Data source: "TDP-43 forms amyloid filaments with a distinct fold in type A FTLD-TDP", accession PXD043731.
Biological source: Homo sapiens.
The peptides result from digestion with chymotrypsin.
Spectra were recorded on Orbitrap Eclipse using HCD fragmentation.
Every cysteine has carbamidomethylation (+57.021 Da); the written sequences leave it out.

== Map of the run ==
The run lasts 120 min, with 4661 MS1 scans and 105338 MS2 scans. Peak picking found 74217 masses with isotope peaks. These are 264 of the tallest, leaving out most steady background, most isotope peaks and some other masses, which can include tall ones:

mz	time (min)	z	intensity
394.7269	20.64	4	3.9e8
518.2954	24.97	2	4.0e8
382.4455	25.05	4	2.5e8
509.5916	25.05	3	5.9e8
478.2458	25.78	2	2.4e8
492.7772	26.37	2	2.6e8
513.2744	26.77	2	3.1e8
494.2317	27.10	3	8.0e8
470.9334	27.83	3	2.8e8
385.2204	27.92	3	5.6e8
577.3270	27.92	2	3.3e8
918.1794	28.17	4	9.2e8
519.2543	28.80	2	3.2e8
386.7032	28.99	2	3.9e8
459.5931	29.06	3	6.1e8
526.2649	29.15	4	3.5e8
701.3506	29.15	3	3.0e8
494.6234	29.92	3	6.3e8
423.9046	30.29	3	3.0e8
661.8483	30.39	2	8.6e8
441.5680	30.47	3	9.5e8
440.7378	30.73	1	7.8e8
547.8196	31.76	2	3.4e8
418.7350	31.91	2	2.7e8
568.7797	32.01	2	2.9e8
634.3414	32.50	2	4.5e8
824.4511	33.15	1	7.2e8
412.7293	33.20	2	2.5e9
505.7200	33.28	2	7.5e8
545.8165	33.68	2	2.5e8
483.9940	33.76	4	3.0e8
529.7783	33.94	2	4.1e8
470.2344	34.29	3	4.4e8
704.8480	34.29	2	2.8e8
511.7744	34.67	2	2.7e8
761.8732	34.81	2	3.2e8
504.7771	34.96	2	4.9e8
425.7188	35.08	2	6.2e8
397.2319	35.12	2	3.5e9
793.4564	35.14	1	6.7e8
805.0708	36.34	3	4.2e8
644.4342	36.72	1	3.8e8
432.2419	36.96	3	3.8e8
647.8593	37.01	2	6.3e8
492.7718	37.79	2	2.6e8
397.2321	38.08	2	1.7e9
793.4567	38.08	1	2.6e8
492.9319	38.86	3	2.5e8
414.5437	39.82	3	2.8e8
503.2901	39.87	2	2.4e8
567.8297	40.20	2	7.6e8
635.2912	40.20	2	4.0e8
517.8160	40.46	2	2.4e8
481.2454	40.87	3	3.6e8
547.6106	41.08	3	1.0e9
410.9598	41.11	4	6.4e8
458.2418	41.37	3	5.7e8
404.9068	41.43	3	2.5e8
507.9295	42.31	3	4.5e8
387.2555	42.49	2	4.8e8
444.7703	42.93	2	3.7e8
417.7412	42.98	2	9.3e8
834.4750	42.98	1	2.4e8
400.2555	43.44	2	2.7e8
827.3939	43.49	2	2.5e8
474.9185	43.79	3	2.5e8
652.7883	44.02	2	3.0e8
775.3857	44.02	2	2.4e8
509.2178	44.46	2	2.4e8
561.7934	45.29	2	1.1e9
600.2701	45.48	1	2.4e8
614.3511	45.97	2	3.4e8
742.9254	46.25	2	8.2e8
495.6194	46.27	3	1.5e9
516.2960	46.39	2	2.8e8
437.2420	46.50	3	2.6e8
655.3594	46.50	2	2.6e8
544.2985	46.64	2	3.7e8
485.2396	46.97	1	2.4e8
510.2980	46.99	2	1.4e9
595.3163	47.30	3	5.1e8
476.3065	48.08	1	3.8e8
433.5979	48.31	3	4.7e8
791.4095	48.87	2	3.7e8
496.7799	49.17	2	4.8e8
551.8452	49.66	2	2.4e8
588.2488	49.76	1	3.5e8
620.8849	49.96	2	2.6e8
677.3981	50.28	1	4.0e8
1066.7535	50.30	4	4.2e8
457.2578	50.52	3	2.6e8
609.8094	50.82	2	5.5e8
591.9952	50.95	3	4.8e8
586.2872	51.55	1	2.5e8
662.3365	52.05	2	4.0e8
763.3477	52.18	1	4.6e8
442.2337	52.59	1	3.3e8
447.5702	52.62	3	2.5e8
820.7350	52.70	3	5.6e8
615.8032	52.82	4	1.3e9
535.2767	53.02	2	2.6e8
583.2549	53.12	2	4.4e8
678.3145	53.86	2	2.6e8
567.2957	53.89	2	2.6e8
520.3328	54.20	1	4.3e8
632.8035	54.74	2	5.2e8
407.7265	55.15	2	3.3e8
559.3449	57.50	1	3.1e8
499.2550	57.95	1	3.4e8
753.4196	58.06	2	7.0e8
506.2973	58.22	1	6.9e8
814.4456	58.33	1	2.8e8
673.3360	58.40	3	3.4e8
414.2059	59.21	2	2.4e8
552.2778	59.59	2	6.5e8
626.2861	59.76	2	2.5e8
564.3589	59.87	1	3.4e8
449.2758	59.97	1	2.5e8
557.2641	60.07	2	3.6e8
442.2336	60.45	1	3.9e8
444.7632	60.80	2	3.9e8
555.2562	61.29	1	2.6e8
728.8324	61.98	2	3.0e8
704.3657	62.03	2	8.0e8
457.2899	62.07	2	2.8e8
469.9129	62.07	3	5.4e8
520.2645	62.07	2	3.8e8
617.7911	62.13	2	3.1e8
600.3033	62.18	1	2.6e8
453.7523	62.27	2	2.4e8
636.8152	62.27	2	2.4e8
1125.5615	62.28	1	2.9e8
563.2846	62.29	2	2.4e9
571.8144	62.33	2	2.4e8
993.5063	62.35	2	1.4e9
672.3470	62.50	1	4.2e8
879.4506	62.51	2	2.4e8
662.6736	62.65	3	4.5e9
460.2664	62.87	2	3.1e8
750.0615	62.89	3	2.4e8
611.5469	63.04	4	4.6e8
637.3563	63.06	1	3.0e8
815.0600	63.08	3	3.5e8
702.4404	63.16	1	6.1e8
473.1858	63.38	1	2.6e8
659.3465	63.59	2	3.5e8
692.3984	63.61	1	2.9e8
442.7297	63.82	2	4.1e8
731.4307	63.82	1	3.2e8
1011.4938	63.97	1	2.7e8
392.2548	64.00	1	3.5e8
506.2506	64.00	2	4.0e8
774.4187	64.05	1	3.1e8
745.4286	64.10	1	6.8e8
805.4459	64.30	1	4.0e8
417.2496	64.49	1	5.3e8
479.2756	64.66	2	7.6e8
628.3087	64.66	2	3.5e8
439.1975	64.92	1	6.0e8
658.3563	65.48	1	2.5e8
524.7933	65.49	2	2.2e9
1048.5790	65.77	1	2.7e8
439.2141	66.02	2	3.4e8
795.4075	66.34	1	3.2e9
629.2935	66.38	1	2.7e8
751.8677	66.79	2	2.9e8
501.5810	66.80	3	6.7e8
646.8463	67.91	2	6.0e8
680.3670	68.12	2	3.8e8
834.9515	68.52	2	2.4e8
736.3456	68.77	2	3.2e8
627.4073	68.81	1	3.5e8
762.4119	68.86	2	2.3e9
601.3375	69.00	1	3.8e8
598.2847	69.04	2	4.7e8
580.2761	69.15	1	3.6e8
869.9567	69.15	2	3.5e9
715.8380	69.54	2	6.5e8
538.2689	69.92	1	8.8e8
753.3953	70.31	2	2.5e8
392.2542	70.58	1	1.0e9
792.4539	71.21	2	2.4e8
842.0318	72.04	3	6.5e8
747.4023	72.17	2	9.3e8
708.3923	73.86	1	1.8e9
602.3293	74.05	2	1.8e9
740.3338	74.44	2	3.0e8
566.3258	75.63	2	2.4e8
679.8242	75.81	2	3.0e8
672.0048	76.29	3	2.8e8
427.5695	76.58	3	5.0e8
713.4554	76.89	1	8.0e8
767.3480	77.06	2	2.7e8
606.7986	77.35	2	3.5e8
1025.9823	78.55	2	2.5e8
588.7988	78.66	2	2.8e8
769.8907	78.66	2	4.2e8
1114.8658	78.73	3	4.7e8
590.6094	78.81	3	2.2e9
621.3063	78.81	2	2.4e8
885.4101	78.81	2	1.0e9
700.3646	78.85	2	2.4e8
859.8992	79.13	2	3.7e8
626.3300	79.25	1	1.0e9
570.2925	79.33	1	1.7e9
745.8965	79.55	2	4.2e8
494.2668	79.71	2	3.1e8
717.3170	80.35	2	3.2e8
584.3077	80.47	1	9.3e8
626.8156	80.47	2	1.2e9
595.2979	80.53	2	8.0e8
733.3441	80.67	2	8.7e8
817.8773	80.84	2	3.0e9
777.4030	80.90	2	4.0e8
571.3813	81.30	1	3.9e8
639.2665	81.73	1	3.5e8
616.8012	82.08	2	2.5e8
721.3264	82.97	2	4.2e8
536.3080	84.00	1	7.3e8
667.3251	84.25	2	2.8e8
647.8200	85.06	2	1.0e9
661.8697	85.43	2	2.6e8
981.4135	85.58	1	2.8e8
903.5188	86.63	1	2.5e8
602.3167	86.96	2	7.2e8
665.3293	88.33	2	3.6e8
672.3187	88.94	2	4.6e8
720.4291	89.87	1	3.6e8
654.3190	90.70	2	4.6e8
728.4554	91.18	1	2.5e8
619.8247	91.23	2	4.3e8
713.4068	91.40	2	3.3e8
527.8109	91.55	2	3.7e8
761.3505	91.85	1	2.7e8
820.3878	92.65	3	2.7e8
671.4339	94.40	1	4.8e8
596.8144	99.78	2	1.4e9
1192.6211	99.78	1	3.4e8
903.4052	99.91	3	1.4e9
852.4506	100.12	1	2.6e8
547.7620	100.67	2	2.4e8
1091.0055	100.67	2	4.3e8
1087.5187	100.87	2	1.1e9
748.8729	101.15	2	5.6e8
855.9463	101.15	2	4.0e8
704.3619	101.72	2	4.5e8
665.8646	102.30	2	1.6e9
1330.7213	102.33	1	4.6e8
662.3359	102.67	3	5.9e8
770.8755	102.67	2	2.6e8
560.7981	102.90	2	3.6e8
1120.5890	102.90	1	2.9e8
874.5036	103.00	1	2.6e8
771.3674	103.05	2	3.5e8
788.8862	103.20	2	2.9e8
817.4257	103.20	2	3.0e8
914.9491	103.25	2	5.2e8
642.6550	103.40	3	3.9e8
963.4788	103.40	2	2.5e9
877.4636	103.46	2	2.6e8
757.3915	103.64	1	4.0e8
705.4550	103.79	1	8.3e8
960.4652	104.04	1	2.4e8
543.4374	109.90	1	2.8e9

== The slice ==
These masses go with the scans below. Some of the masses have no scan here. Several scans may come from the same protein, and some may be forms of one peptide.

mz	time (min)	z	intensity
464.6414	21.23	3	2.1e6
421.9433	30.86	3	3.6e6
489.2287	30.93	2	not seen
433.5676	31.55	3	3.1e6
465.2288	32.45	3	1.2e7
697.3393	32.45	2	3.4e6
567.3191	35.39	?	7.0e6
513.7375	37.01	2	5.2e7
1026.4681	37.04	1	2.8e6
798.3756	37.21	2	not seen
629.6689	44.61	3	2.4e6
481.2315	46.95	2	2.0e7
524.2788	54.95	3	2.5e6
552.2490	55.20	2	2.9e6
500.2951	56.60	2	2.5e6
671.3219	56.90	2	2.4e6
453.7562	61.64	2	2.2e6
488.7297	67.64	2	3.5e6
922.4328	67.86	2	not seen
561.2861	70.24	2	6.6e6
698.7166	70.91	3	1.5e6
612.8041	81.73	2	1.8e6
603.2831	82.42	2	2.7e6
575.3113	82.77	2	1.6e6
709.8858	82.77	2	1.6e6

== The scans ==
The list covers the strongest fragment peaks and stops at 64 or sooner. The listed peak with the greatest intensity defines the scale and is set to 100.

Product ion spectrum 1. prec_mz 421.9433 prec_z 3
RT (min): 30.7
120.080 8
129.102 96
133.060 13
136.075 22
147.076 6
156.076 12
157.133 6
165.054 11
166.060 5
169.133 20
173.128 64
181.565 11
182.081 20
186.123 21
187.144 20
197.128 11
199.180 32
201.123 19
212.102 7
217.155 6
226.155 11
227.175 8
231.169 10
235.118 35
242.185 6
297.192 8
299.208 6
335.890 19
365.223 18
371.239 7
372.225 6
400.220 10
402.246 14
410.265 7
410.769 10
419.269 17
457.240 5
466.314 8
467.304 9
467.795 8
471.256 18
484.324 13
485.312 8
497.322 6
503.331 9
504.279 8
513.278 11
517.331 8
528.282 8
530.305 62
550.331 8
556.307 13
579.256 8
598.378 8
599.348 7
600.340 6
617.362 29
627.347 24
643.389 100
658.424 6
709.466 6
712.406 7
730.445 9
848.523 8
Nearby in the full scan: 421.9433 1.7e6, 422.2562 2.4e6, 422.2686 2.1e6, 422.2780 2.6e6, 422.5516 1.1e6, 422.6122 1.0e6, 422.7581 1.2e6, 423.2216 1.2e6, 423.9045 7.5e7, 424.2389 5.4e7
Call: GKGKLPKQPVIV, 0.90
Source protein: Large ribosomal subunit protein uL15 (RPL27A, P46776)
Fragment assignments: 186.123 = b2 | 419.269 = b8++ | 484.324 = b5 | 231.169 = y2 | 467.304 = b5-NH3 | 467.795 = b9++ | 466.314 = b5-H2O | 517.331 = b10++ | 371.239 = b4 | 410.265 = b8-H2O++ | 709.466 = b7

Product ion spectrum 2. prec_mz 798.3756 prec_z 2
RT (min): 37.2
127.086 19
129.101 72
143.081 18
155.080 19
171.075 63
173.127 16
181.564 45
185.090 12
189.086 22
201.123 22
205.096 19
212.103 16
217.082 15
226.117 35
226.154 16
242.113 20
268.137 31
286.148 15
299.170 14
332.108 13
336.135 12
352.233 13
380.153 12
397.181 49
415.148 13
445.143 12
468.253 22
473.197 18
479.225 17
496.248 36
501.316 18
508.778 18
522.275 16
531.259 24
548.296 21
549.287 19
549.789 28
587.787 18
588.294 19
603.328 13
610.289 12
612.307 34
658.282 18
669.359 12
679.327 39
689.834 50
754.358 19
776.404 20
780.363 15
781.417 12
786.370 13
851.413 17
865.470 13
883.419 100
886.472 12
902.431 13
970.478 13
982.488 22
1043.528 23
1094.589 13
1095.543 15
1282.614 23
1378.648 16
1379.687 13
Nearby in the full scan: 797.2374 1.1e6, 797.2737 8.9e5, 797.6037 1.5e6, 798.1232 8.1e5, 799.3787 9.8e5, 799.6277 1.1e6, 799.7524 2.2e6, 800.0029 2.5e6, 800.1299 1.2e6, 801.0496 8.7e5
Call: SEPGGGQVPKGQHMW selected as M+1, 0.99
Source protein: Metabotropic glutamate receptor 1 (GRM1, Q13255)
Fragment assignments: 883.419 = y7 | 689.834 = y13++ | 397.181 = int(PGGGQ) | 679.327 = int(PKGQHM) | 496.248 = int(PGGGQV) | 189.086 = a2 | 982.488 = y8 | 205.096 = y1 | 754.358 = y14++ | 473.197 = y3 | 658.282 = y5 | 1378.648 = y13 | 212.103 = int(PGG) | 217.082 = b2 | 786.370 = y6 | 336.135 = y2

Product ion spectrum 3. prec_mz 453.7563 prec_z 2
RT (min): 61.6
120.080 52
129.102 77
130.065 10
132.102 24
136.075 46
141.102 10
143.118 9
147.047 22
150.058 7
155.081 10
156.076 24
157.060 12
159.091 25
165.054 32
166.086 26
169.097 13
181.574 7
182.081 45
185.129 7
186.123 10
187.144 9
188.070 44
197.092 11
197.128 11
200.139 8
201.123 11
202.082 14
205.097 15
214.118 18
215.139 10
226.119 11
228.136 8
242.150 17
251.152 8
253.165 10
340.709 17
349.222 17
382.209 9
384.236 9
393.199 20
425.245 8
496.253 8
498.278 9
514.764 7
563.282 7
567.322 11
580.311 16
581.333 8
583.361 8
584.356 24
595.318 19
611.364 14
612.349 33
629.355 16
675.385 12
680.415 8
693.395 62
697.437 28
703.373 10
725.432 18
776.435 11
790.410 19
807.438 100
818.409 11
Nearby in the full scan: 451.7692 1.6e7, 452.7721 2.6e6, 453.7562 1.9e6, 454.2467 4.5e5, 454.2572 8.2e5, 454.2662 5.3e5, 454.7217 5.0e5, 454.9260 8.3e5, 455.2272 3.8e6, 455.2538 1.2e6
Call: VNLRELY, 0.95
Source protein: Phospholipase B1, membrane-associated (PLB1, Q6P1J6) (or a close relative)
Fragment assignments: 807.438 = y6 | 693.395 = y5 | 136.075 = imm Y | 182.081 = y1 | 612.349 = b5 | 697.437 = a6 | 584.356 = a5 | 790.410 = y6-NH3 | 595.318 = b5-NH3 | 214.118 = b2 | 725.432 = b6 | 580.311 = y4 | 675.385 = y5-H2O | 197.092 = b2-NH3 | 186.123 = a2 | 384.236 = int(NLR) | 563.282 = y4-NH3

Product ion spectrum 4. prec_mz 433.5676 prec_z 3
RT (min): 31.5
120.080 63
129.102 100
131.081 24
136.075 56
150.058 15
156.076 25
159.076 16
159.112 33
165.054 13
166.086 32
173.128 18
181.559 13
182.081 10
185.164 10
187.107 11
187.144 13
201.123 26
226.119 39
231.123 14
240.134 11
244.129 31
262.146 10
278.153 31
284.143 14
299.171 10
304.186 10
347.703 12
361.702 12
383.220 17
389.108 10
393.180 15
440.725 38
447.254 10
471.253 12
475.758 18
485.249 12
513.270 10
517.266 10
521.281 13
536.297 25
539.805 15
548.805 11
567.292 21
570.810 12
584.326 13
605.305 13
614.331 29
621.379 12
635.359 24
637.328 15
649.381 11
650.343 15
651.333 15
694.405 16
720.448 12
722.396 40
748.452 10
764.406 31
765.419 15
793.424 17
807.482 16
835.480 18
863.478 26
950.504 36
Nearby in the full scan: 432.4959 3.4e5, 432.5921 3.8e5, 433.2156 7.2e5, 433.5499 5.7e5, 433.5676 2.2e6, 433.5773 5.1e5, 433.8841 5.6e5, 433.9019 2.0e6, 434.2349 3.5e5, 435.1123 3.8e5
Call: ASVLREHIDKM, 0.90
Source protein: Cytoplasmic dynein 1 light intermediate chain 2 (DYNC1LI2, O43237)
Fragment assignments: 278.153 = y2 | 614.331 = y10++ | 131.081 = a2 | 793.424 = b7 | 159.076 = b2 | 150.058 = y1 | 393.180 = y3 | 521.281 = y8++ | 570.810 = y9++ | 240.134 = b3-H2O

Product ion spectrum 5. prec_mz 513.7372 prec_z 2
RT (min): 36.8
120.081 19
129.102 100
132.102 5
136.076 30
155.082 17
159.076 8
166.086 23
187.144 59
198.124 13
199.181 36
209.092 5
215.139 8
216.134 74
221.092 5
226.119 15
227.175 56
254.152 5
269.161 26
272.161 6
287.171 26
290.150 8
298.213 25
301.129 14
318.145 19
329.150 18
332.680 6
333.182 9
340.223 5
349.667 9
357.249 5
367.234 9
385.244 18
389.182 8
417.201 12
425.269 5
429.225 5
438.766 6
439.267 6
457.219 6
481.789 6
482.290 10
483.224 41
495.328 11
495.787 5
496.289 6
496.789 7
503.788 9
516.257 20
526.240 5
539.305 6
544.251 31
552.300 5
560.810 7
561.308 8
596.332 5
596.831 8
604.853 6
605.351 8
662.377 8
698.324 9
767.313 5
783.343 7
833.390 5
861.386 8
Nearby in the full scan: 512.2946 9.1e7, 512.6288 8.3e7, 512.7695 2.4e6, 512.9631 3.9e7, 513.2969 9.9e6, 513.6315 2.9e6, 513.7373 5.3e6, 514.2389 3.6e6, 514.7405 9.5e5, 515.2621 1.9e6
Call: DKYHPGYF, 0.99
Source protein: Large ribosomal subunit protein uL15 (RPL27A, P46776)
Fragment assignments: 216.134 = a2 | 483.224 = y4 | 544.251 = b4 | 136.076 = imm Y | 166.086 = y1 | 516.257 = a4 | 120.081 = imm F | 318.145 = int(PGY) | 329.150 = y2 | 226.119 = b2-H2O | 349.667 = b6++ | 698.324 = b6 | 389.182 = b3-H2O | 861.386 = b7 | 783.343 = y6 | 833.390 = a7 | 429.225 = int(KYH) | 526.240 = b4-H2O

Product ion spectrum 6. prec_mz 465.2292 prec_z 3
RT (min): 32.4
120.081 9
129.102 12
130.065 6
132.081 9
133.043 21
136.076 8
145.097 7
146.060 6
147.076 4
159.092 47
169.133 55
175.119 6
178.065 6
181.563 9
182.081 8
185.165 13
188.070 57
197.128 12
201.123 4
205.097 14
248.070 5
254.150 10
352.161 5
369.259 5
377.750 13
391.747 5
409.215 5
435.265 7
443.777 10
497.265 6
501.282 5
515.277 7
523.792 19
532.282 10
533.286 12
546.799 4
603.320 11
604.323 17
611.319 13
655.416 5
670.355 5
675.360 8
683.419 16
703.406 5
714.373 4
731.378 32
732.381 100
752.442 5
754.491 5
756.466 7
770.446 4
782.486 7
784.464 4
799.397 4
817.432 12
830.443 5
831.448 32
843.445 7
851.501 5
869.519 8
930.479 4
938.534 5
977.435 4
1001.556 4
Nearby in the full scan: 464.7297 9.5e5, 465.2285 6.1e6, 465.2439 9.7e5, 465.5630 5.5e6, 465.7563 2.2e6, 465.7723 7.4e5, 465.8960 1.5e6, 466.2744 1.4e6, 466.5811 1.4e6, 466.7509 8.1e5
Call: VIRKGEVSCCW, 0.95
Source protein: Metabotropic glutamate receptor 1 (GRM1, Q13255) (or a close relative)
Fragment assignments: 159.092 = imm W | 133.043 = imm C(cam) | 683.419 = b6 | 205.097 = y1 | 185.165 = a2 | 869.519 = b8 | 782.486 = b7 | 435.265 = b8++ | 515.277 = b9++ | 851.501 = b8-H2O | 391.747 = b7++ | 369.259 = b3 | 754.491 = a7

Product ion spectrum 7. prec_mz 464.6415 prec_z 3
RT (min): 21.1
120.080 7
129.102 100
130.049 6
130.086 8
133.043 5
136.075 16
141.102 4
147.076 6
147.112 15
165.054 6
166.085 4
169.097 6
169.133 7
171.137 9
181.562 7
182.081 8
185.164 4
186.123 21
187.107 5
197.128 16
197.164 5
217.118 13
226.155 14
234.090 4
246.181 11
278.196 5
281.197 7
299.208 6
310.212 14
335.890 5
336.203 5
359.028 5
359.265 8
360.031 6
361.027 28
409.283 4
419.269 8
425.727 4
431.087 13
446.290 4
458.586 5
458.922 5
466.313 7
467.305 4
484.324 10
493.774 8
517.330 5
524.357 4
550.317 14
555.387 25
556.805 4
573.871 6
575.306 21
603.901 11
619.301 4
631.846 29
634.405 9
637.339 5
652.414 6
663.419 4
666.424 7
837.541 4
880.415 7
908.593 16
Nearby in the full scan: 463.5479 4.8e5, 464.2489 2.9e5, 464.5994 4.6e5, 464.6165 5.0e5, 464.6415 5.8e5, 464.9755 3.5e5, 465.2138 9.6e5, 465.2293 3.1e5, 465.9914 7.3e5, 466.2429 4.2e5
Compared with scan 1, the neutral mass is about 128.09 Da heavier. The peaks in common include scan 1's b2, b5, b8++ and b10++. Moved by the same mass: that scan's y2 to 359.265 (y3 here).
Call: GKGKLPKQPVIVK, 0.99
Source protein: Large ribosomal subunit protein uL15 (RPL27A, P46776)
Fragment assignments: 129.102 = y1-H2O | 555.387 = y5 | 186.123 = b2 | 908.593 = y8 | 147.112 = y1 | 310.212 = int(PVI) | 246.181 = y2 | 603.901 = y11++ | 484.324 = b5 | 359.265 = y3 | 130.086 = y1-NH3 | 419.269 = b8++ | 666.424 = y6-NH3 | 466.313 = b5-H2O | 299.208 = int(GKL) | 573.871 = b11++ | 169.097 = b2-NH3 | 517.330 = b10++ | 278.196 = y5++ | 409.283 = int(PVIV) | 663.419 = int(PKQPVI) | 446.290 = y8-NH3++

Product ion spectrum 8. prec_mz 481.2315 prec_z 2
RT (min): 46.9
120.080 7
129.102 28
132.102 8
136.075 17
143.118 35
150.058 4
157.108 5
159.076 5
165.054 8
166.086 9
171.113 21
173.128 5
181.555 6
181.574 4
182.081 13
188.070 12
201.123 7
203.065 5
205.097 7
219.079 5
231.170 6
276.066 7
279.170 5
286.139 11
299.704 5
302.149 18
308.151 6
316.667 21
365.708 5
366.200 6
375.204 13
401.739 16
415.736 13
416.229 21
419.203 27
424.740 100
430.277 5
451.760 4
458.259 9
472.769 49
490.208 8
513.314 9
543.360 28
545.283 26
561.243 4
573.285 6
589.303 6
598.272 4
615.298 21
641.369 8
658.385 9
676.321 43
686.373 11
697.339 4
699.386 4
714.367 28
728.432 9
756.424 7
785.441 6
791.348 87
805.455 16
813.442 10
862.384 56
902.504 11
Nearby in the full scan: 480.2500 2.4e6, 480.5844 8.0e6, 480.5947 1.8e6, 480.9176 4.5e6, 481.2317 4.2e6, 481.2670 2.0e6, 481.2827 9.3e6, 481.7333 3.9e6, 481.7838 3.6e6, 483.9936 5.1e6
Call: VADMSRPW, 0.99
Source protein: Cytoplasmic dynein 1 light intermediate chain 2 (DYNC1LI2, O43237)
Fragment assignments: 791.348 = y6 | 862.384 = y7 | 676.321 = y5 | 143.118 = a2 | 545.283 = y4 | 171.113 = b2 | 302.149 = y2 | 286.139 = b3 | 490.208 = int(DMSR) | 205.097 = y1
Further peaks fit a co-eluting peptide: RFDGRVVL (2+, m/z 481.28): 132.102 = y1 | 231.170 = y2 | 419.203 = b3 | 543.360 = y5 | 658.385 = y6 | 805.455 = y7

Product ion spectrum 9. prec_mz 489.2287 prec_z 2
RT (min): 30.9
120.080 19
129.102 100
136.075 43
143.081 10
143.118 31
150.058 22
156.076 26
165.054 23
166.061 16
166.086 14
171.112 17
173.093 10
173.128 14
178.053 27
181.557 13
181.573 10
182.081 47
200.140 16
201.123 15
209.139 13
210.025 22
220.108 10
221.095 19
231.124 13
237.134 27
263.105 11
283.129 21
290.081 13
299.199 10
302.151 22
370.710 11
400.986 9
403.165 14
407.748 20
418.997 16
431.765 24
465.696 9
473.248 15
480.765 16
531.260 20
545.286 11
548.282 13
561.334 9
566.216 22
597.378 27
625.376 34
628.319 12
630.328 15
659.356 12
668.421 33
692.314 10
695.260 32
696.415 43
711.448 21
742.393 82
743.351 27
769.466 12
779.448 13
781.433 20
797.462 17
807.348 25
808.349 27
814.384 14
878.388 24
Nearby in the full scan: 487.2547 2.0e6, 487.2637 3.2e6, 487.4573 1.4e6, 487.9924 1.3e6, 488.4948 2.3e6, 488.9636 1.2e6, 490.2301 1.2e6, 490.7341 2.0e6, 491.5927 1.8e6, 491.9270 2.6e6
Relative to scan 8, the neutral mass is about 15.99 Da heavier. Shared peaks include that scan's b2, y2 and y4. Moved by the same mass: that scan's y5 to 692.314, y6 to 807.348, y7 to 878.388.
Call: VADM(+15.99)SRPW, 0.90
Source protein: Cytoplasmic dynein 1 light intermediate chain 2 (DYNC1LI2, O43237)
Fragment assignments: 143.118 = a2 | 743.351 = y6-CH4SO | 807.348 = y6 | 878.388 = y7 | 302.151 = y2 | 171.112 = b2 | 814.384 = y7-CH4SO | 628.319 = y5-CH4SO | 545.286 = y4 | 692.314 = y5

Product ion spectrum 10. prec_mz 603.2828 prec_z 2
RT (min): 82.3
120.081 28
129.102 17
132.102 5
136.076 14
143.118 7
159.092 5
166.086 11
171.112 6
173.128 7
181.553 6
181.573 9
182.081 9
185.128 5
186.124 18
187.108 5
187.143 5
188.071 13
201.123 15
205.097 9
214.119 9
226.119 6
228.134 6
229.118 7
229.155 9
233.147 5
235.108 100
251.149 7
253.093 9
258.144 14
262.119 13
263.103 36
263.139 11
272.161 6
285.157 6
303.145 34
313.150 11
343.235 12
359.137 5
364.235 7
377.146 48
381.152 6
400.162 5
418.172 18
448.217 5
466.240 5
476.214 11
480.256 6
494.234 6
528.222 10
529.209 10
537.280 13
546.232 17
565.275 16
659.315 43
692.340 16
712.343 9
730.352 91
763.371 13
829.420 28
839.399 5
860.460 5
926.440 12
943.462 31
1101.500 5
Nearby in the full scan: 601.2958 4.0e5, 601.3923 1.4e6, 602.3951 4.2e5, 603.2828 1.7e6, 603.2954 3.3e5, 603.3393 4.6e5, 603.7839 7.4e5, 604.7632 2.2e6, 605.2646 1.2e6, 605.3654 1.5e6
Call: DFNVALQDHF, 0.99
Source protein: Adaptin ear-binding coat-associated protein 2 (NECAP2, Q9NVZ3)
Fragment assignments: 235.108 = a2 | 730.352 = y6 | 377.146 = b3 | 659.315 = y5 | 263.103 = b2 | 303.145 = y2 | 943.462 = y8 | 829.420 = y7 | 120.081 = imm F | 186.124 = int(NV-CO) | 418.172 = y3 | 546.232 = y4 | 262.119 = int(FN) | 926.440 = y8-NH3 | 476.214 = b4 | 166.086 = y1 | 529.209 = y4-NH3 | 528.222 = y4-H2O | 214.119 = int(NV) | 253.093 = int(DH) | 712.343 = y6-H2O | 143.118 = int(VA-CO) | 171.112 = int(VA) | 494.234 = int(LQDH) | 285.157 = int(NVA) | 381.152 = int(QDH) | 448.217 = a4 | 185.128 = int(AL) | 400.162 = y3-H2O | 359.137 = b3-H2O

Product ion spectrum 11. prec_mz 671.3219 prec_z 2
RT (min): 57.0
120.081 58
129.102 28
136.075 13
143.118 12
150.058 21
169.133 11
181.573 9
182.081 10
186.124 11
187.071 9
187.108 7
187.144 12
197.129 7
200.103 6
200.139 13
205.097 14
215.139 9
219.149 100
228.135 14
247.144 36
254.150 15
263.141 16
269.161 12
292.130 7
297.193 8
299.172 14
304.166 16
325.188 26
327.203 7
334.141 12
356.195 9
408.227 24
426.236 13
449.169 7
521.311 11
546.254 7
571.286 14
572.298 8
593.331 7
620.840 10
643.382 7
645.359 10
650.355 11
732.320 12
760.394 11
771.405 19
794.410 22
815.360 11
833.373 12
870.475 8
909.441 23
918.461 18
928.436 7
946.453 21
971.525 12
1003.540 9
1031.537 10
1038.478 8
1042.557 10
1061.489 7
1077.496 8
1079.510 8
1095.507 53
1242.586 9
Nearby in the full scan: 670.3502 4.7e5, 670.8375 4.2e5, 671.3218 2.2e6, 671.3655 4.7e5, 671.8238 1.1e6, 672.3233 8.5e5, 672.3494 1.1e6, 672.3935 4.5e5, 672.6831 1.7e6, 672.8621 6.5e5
Call: VFGEDGSGKTTLM, 0.99
Source protein: Cytoplasmic dynein 1 light intermediate chain 2 (DYNC1LI2, O43237)
Fragment assignments: 219.149 = a2 | 120.081 = imm F | 1095.507 = y11 | 247.144 = b2 | 909.441 = y9 | 794.410 = y8 | 150.058 = y1 | 263.141 = y2 | 304.166 = b3 | 205.097 = int(FG) | 187.144 = int(TL-CO) | 334.141 = int(FGE) | 650.355 = y6 | 186.124 = int(GK) | 187.071 = int(GE) | 1242.586 = y12 | 215.139 = int(TL) | 1079.510 = b11 | 1077.496 = y11-H2O | 1038.478 = y10 | 449.169 = int(FGED) | 197.129 = int(TL-H2O) | 593.331 = y5 | 1061.489 = b11-H2O

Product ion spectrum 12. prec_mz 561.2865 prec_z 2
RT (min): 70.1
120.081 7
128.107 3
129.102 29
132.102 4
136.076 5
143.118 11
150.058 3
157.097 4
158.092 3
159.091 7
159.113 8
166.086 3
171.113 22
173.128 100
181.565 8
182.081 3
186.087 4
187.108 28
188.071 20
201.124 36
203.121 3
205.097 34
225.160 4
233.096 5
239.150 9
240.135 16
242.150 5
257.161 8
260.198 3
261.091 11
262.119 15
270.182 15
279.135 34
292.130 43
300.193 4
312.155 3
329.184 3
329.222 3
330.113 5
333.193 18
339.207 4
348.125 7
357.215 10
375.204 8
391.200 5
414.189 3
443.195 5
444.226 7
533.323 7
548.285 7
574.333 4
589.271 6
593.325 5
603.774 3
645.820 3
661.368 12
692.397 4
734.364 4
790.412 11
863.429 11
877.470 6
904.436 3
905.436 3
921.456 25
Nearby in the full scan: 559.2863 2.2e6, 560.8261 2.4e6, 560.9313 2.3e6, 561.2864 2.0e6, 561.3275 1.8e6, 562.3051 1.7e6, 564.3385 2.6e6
Call: TVMESLQKW, 0.99
Source protein: Cytoplasmic dynein 1 light intermediate chain 2 (DYNC1LI2, O43237)
Fragment assignments: 173.128 = a2 | 201.124 = b2 | 205.097 = y1 | 921.456 = y7 | 333.193 = y2 | 661.368 = y5 | 790.412 = y6 | 348.125 = int(MES) | 444.226 = y3-NH3 | 159.091 = imm W | 330.113 = int(MES-H2O) | 443.195 = b4-H2O | 574.333 = y4 | 329.184 = int(SLQ)

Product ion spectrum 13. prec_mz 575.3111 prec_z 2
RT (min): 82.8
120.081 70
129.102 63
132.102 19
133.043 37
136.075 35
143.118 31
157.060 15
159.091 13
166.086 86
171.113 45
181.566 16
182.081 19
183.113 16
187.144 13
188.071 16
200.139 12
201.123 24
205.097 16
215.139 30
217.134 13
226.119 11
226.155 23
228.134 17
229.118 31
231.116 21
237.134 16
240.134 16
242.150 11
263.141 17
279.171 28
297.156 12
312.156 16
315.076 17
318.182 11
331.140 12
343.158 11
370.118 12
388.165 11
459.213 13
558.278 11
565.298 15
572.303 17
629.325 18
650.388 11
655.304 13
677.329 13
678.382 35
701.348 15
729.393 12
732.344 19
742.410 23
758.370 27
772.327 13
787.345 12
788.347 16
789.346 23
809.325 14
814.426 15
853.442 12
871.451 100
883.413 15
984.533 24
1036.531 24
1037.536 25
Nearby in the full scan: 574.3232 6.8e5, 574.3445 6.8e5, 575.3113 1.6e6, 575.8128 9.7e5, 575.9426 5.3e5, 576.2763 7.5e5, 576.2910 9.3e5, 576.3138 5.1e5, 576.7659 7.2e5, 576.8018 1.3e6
Call: LGGSEKGLELF, 0.99
Source protein: Protein Njmu-R1 (C17orf75, Q9HAS0)
Fragment assignments: 871.451 = b9 | 166.086 = y1 | 120.081 = imm F | 171.113 = b2 | 143.118 = a2 | 279.171 = y2 | 1037.536 = y10 iso1 | 1036.531 = y10 | 984.533 = b10 | 742.410 = b8 | 629.325 = b7 | 572.303 = b6 | 228.134 = b3 | 200.139 = a3 | 297.156 = b4-H2O | 853.442 = b9-H2O

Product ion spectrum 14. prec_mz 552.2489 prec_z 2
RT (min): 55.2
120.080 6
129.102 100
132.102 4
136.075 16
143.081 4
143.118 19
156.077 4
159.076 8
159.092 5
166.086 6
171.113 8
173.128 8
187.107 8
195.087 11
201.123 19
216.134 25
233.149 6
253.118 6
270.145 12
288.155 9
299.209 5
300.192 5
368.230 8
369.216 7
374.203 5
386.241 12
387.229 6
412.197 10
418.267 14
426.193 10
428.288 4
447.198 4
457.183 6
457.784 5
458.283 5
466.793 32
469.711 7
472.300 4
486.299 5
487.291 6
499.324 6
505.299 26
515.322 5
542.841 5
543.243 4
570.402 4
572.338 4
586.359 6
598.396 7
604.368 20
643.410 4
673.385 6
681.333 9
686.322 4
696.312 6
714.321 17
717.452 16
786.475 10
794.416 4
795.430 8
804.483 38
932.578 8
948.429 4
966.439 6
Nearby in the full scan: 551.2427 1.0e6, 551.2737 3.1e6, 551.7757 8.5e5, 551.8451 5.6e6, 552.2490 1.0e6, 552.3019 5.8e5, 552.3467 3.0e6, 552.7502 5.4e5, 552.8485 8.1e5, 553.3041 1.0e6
Call: HGFDISGHSF, 0.90
Source protein: Acyl-coenzyme A diphosphatase FITM2 (FITM2, Q8N6M3)
Fragment assignments: 714.321 = b7 | 195.087 = b2 | 426.193 = b8++ | 469.711 = b9++ | 966.439 = y9 | 696.312 = b7-H2O | 253.118 = y2 | 120.080 = imm F | 457.183 = b4 | 166.086 = y1 | 447.198 = y4 | 543.243 = precursor-H2O++ | 948.429 = y9-H2O | 686.322 = a7
Further peaks fit a co-eluting peptide: GLKSLVSKGTL (2+, m/z 551.85): 132.102 = y1 | 171.113 = b2 | 233.149 = y2 | 299.209 = b3 | 386.241 = b4 | 418.267 = y4 | 499.324 = b5 | 505.299 = y5 | 598.396 = b6 | 604.368 = y6 | 717.452 = y7 | 804.483 = y8 | 932.578 = y9

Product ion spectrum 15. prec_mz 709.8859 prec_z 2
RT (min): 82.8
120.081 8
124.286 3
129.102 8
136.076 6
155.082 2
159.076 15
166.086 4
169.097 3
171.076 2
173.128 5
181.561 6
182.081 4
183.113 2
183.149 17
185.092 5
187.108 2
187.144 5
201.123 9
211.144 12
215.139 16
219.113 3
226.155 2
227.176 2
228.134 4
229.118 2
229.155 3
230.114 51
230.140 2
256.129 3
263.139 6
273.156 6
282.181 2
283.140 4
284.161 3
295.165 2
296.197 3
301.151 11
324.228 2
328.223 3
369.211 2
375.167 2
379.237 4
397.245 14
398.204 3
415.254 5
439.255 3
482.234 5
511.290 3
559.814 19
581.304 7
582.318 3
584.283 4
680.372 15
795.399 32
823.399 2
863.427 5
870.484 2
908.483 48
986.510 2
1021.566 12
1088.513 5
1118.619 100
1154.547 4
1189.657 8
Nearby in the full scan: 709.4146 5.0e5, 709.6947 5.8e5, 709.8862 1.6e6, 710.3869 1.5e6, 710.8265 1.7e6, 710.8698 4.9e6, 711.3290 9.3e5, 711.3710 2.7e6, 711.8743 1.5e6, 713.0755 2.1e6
Call: TGAAPIIDVVRSGY, 0.99
Source protein: Large ribosomal subunit protein uL15 (RPL27A, P46776)
Fragment assignments: 1118.619 = y10 | 230.114 = b3 | 908.483 = y8 | 795.399 = y7 | 559.814 = y10++ | 183.149 = int(PI-CO) | 680.372 = y6 | 159.076 = b2 | 211.144 = int(PI) | 1021.566 = y9 | 301.151 = b4 | 201.123 = int(ID-CO) | 1189.657 = y11 | 581.304 = y5 | 136.076 = imm Y | 273.156 = a4 | 482.234 = y4 | 182.081 = y1 | 283.140 = b4-H2O | 439.255 = int(PIID) | 511.290 = b6 | 169.097 = int(AP) | 398.204 = b5 | 282.181 = int(API) | 229.118 = int(ID) | 324.228 = int(PII) | 227.176 = int(II)

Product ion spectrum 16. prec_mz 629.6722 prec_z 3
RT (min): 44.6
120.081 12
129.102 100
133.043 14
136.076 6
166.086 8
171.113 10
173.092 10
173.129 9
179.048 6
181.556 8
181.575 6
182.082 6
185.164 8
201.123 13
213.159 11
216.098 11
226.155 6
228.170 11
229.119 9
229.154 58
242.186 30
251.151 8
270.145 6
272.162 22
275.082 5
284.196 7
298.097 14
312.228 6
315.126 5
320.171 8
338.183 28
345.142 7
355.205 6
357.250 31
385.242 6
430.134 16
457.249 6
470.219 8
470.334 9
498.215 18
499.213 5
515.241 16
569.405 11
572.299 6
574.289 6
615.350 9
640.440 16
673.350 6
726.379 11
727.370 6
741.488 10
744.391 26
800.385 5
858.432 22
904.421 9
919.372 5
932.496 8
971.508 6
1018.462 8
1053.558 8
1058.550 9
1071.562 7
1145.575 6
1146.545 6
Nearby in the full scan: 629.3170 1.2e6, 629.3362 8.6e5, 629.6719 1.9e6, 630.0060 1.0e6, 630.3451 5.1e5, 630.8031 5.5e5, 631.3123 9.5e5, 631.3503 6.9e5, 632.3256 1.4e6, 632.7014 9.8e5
Call: VKTNETACNQTAVIKPL, 0.99
Source protein: Metabotropic glutamate receptor 1 (GRM1, Q13255)
Fragment assignments: 229.154 = y2 | 357.250 = y3 | 744.391 = b7 | 272.162 = int(TAV) | 640.440 = y6 | 133.043 = imm C(cam) | 726.379 = b7-H2O | 228.170 = b2 | 569.405 = y5 | 741.488 = y7 | 470.334 = y4 | 904.421 = b8 | 1018.462 = b9 | 284.196 = int(AVI) | 345.142 = int(TNE) | 572.299 = b5 | 673.350 = b6 | 727.370 = b7-NH3

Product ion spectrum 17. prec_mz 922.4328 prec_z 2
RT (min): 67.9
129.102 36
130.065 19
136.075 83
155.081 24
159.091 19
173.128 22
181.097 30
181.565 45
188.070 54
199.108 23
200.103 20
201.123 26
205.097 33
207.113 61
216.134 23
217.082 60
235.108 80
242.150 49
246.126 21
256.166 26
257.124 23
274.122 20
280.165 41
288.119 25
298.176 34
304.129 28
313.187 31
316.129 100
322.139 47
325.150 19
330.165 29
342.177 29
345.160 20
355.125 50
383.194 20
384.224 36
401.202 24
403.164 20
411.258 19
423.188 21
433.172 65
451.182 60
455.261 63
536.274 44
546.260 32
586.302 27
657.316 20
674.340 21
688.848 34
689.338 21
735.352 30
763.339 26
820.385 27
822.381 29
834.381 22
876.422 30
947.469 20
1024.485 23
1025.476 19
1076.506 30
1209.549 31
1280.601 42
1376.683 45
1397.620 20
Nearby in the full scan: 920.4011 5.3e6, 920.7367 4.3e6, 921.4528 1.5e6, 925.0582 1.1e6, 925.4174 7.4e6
Call: YASEIAGQTTSKCIEW, 0.99
Source protein: Short/branched chain specific acyl-CoA dehydrogenase, mitochondrial (ACADSB, P45954)
Fragment assignments: 316.129 = y2-H2O | 136.075 = imm Y | 235.108 = b2 | 433.172 = b4-H2O | 207.113 = a2 | 451.182 = b4 | 242.150 = int(IAG) | 322.139 = b3 | 1280.601 = y11 | 205.097 = y1 | 546.260 = b5-H2O | 1209.549 = y10 | 735.352 = y5 | 822.381 = y6 | 330.165 = int(SEI) | 304.129 = b3-H2O | 820.385 = b8 | 288.119 = int(ASE) | 401.202 = int(ASEI) | 1024.485 = y8 | 257.124 = int(AGQ) | 423.188 = a4 | 403.164 = int(CIE) | 1397.620 = b13 | 159.091 = imm W

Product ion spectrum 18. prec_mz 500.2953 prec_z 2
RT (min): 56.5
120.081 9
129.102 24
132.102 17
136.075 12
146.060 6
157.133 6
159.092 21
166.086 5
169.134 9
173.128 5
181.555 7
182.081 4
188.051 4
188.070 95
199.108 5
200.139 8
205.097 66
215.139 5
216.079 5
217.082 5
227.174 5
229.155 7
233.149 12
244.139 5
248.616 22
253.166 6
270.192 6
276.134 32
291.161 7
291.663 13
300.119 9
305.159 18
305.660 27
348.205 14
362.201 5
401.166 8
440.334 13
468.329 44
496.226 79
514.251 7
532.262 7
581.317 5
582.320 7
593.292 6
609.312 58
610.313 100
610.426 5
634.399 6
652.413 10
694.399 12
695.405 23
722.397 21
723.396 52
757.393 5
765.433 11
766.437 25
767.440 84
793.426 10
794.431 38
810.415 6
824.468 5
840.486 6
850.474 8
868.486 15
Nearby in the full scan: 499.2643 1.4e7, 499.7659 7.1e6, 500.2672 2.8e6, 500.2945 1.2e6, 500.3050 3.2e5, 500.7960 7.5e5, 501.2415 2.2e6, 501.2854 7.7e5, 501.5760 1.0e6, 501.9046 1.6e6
Call: LRVVPSDTL, 0.99
Source protein: Metabotropic glutamate receptor 1 (GRM1, Q13255)
Fragment assignments: 767.440 = b7 | 468.329 = b4 | 132.102 = y1 | 868.486 = b8 | 440.334 = a4 | 233.149 = y2 | 652.413 = b6 | 850.474 = b8-H2O | 514.251 = y5-H2O | 532.262 = y5 | 253.166 = b2-NH3 | 270.192 = b2 | 634.399 = b6-H2O | 215.139 = y2-H2O

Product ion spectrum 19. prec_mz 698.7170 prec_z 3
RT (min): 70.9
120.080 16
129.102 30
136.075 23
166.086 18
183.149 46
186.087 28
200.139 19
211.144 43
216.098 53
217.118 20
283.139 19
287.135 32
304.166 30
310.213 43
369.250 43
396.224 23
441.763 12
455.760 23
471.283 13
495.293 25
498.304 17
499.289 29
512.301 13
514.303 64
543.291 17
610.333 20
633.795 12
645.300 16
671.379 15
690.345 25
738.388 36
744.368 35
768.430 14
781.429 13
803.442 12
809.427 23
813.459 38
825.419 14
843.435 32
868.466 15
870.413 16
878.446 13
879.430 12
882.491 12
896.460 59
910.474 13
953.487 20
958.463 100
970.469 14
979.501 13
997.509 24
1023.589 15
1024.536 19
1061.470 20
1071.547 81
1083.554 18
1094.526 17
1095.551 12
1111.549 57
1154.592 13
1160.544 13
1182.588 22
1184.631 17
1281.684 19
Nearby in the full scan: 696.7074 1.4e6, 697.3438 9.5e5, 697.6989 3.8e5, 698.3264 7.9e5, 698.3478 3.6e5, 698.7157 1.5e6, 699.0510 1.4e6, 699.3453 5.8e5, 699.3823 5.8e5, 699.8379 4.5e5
Call: AAKNKTGAAPIIDVVRSGYY, 0.90
Source protein: Large ribosomal subunit protein uL15 (RPL27A, P46776)
Fragment assignments: 958.463 = y8 | 1071.547 = y9 | 813.459 = b9 | 744.368 = y6 | 843.435 = y7 | 455.760 = b10++ | 136.075 = imm Y | 1281.684 = y11 | 1184.631 = y10 | 645.300 = y5 | 1023.589 = b11 | 671.379 = b7 | 825.419 = y7-H2O | 512.301 = b11++

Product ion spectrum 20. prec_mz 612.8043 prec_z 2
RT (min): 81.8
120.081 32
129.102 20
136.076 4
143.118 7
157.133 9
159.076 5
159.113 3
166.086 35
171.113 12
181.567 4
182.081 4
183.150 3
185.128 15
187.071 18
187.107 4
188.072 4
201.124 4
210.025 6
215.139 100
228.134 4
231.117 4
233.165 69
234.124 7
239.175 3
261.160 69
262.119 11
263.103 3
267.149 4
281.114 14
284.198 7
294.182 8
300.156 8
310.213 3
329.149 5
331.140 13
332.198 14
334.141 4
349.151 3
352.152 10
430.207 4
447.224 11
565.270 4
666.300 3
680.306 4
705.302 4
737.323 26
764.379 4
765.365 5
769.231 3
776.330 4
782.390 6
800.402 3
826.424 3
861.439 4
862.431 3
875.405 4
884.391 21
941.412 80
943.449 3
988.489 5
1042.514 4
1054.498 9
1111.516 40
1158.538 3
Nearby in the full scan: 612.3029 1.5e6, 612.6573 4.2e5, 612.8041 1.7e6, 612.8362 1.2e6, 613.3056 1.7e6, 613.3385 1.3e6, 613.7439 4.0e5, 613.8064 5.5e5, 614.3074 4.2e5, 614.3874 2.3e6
Call: IGIGFGDRGDAF, 0.99
Source protein: Adaptin ear-binding coat-associated protein 2 (NECAP2, Q9NVZ3)
Fragment assignments: 941.412 = y9 | 1111.516 = y11 | 166.086 = y1 | 120.081 = imm F | 737.323 = y7 | 884.391 = y8 | 171.113 = b2 | 262.119 = int(GFG) | 352.152 = y3 | 1054.498 = y10 | 284.198 = b3 | 143.118 = a2 | 988.489 = b10 | 228.134 = int(GIG) | 680.306 = y6 | 565.270 = y5 | 334.141 = y3-H2O

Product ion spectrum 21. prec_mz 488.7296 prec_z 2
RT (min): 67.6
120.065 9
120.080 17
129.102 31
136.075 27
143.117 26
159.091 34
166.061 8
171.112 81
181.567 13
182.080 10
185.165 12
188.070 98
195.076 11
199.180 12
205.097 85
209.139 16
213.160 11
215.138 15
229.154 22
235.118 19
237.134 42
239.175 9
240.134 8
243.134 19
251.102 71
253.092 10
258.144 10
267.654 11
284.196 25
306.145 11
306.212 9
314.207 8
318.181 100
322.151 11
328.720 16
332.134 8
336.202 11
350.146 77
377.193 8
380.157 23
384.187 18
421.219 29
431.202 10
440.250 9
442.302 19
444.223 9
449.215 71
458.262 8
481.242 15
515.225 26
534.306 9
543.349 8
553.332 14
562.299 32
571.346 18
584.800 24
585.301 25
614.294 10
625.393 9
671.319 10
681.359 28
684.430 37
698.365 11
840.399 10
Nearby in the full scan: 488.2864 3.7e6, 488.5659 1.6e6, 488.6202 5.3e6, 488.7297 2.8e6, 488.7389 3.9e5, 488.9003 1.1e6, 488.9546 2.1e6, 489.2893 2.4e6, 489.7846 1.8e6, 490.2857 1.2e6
Call: DYVHVGTW, 0.99
Source protein: Metabotropic glutamate receptor 1 (GRM1, Q13255)
Fragment assignments: 205.097 = y1 | 251.102 = a2 | 159.091 = imm W | 136.075 = imm Y | 515.225 = b4 | 698.365 = y6 | 306.145 = y2 | 614.294 = b5 | 671.319 = b6 | 444.223 = y4-H2O

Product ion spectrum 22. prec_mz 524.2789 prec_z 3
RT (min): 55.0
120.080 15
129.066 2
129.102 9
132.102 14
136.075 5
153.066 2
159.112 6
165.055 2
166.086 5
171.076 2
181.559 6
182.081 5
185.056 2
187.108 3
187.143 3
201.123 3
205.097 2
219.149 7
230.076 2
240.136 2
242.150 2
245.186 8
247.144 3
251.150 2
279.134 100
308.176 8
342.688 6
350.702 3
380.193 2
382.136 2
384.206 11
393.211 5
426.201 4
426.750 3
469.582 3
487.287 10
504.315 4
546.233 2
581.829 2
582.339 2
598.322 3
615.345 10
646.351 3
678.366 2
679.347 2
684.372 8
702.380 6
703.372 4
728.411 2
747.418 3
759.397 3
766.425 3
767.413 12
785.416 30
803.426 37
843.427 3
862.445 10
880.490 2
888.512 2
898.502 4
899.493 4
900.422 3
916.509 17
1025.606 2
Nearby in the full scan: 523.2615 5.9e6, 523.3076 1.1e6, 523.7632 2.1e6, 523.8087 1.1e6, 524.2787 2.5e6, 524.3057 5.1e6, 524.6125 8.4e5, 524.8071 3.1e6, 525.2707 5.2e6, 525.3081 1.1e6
Call: DNEKKIAILHENF, 0.90
Source protein: Cytoplasmic dynein 1 light intermediate chain 2 (DYNC1LI2, O43237)
Fragment assignments: 120.080 = imm F | 166.086 = y1 | 703.372 = b12++ | 646.351 = b11++ | 843.427 = y7 | 230.076 = b2 | 546.233 = y4 | 581.829 = b10++ | 728.411 = y12++ | 1025.606 = b9

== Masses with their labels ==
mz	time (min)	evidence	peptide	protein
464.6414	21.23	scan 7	GKGKLPKQPVIVK	RPL27A
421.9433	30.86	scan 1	GKGKLPKQPVIV	RPL27A
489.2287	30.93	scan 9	VADM(+15.99)SRPW	DYNC1LI2
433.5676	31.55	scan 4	ASVLREHIDKM	DYNC1LI2
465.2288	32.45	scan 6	VIRKGEVSCCW	GRM1 (or a close relative)
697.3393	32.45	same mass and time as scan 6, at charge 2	VIRKGEVSCCW	GRM1 (or a close relative)
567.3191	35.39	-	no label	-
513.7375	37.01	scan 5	DKYHPGYF	RPL27A
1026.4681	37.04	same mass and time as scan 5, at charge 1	DKYHPGYF	RPL27A
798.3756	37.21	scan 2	SEPGGGQVPKGQHMW selected as M+1	GRM1
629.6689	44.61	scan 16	VKTNETACNQTAVIKPL	GRM1
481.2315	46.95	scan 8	VADMSRPW	DYNC1LI2
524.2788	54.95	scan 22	DNEKKIAILHENF	DYNC1LI2
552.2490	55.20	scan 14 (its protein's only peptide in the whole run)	HGFDISGHSF	FITM2 (rests on one peptide)
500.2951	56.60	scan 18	LRVVPSDTL	GRM1
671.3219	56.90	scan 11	VFGEDGSGKTTLM	DYNC1LI2
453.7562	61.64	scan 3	VNLRELY	PLB1 (or a close relative)
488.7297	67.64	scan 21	DYVHVGTW	GRM1
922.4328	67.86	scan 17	YASEIAGQTTSKCIEW	ACADSB
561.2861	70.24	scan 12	TVMESLQKW	DYNC1LI2
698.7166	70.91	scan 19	AAKNKTGAAPIIDVVRSGYY	RPL27A
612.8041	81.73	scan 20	IGIGFGDRGDAF	NECAP2
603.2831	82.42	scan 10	DFNVALQDHF	NECAP2
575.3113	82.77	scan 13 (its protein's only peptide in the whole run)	LGGSEKGLELF	C17orf75 (rests on one peptide)
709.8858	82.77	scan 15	TGAAPIIDVVRSGY	RPL27A

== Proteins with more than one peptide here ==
- Scans 1, 5, 7, 15 and 19: 5 peptides of Large ribosomal subunit protein uL15 (RPL27A, P46776). These scans cover residues 46-53, 90-109 and 113-125 of its 148 residues.
- Scans 2, 6, 16, 18 and 21: 5 peptides of Metabotropic glutamate receptor 1 (GRM1, Q13255). These scans cover residues 202-210, 493-500, 535-545, 896-910 and 917-933 of its 1194 residues. 1 of the peptides could also come from a close relative.
- Scans 4, 8, 9, 11, 12 and 22: 5 peptides of Cytoplasmic dynein 1 light intermediate chain 2 (DYNC1LI2, O43237). These scans cover residues 59-71, 136-163 and 315-327 of its 492 residues.
- Scans 10 and 20: 2 peptides of Adaptin ear-binding coat-associated protein 2 (NECAP2, Q9NVZ3). These scans cover residues 105-126 of its 263 residues.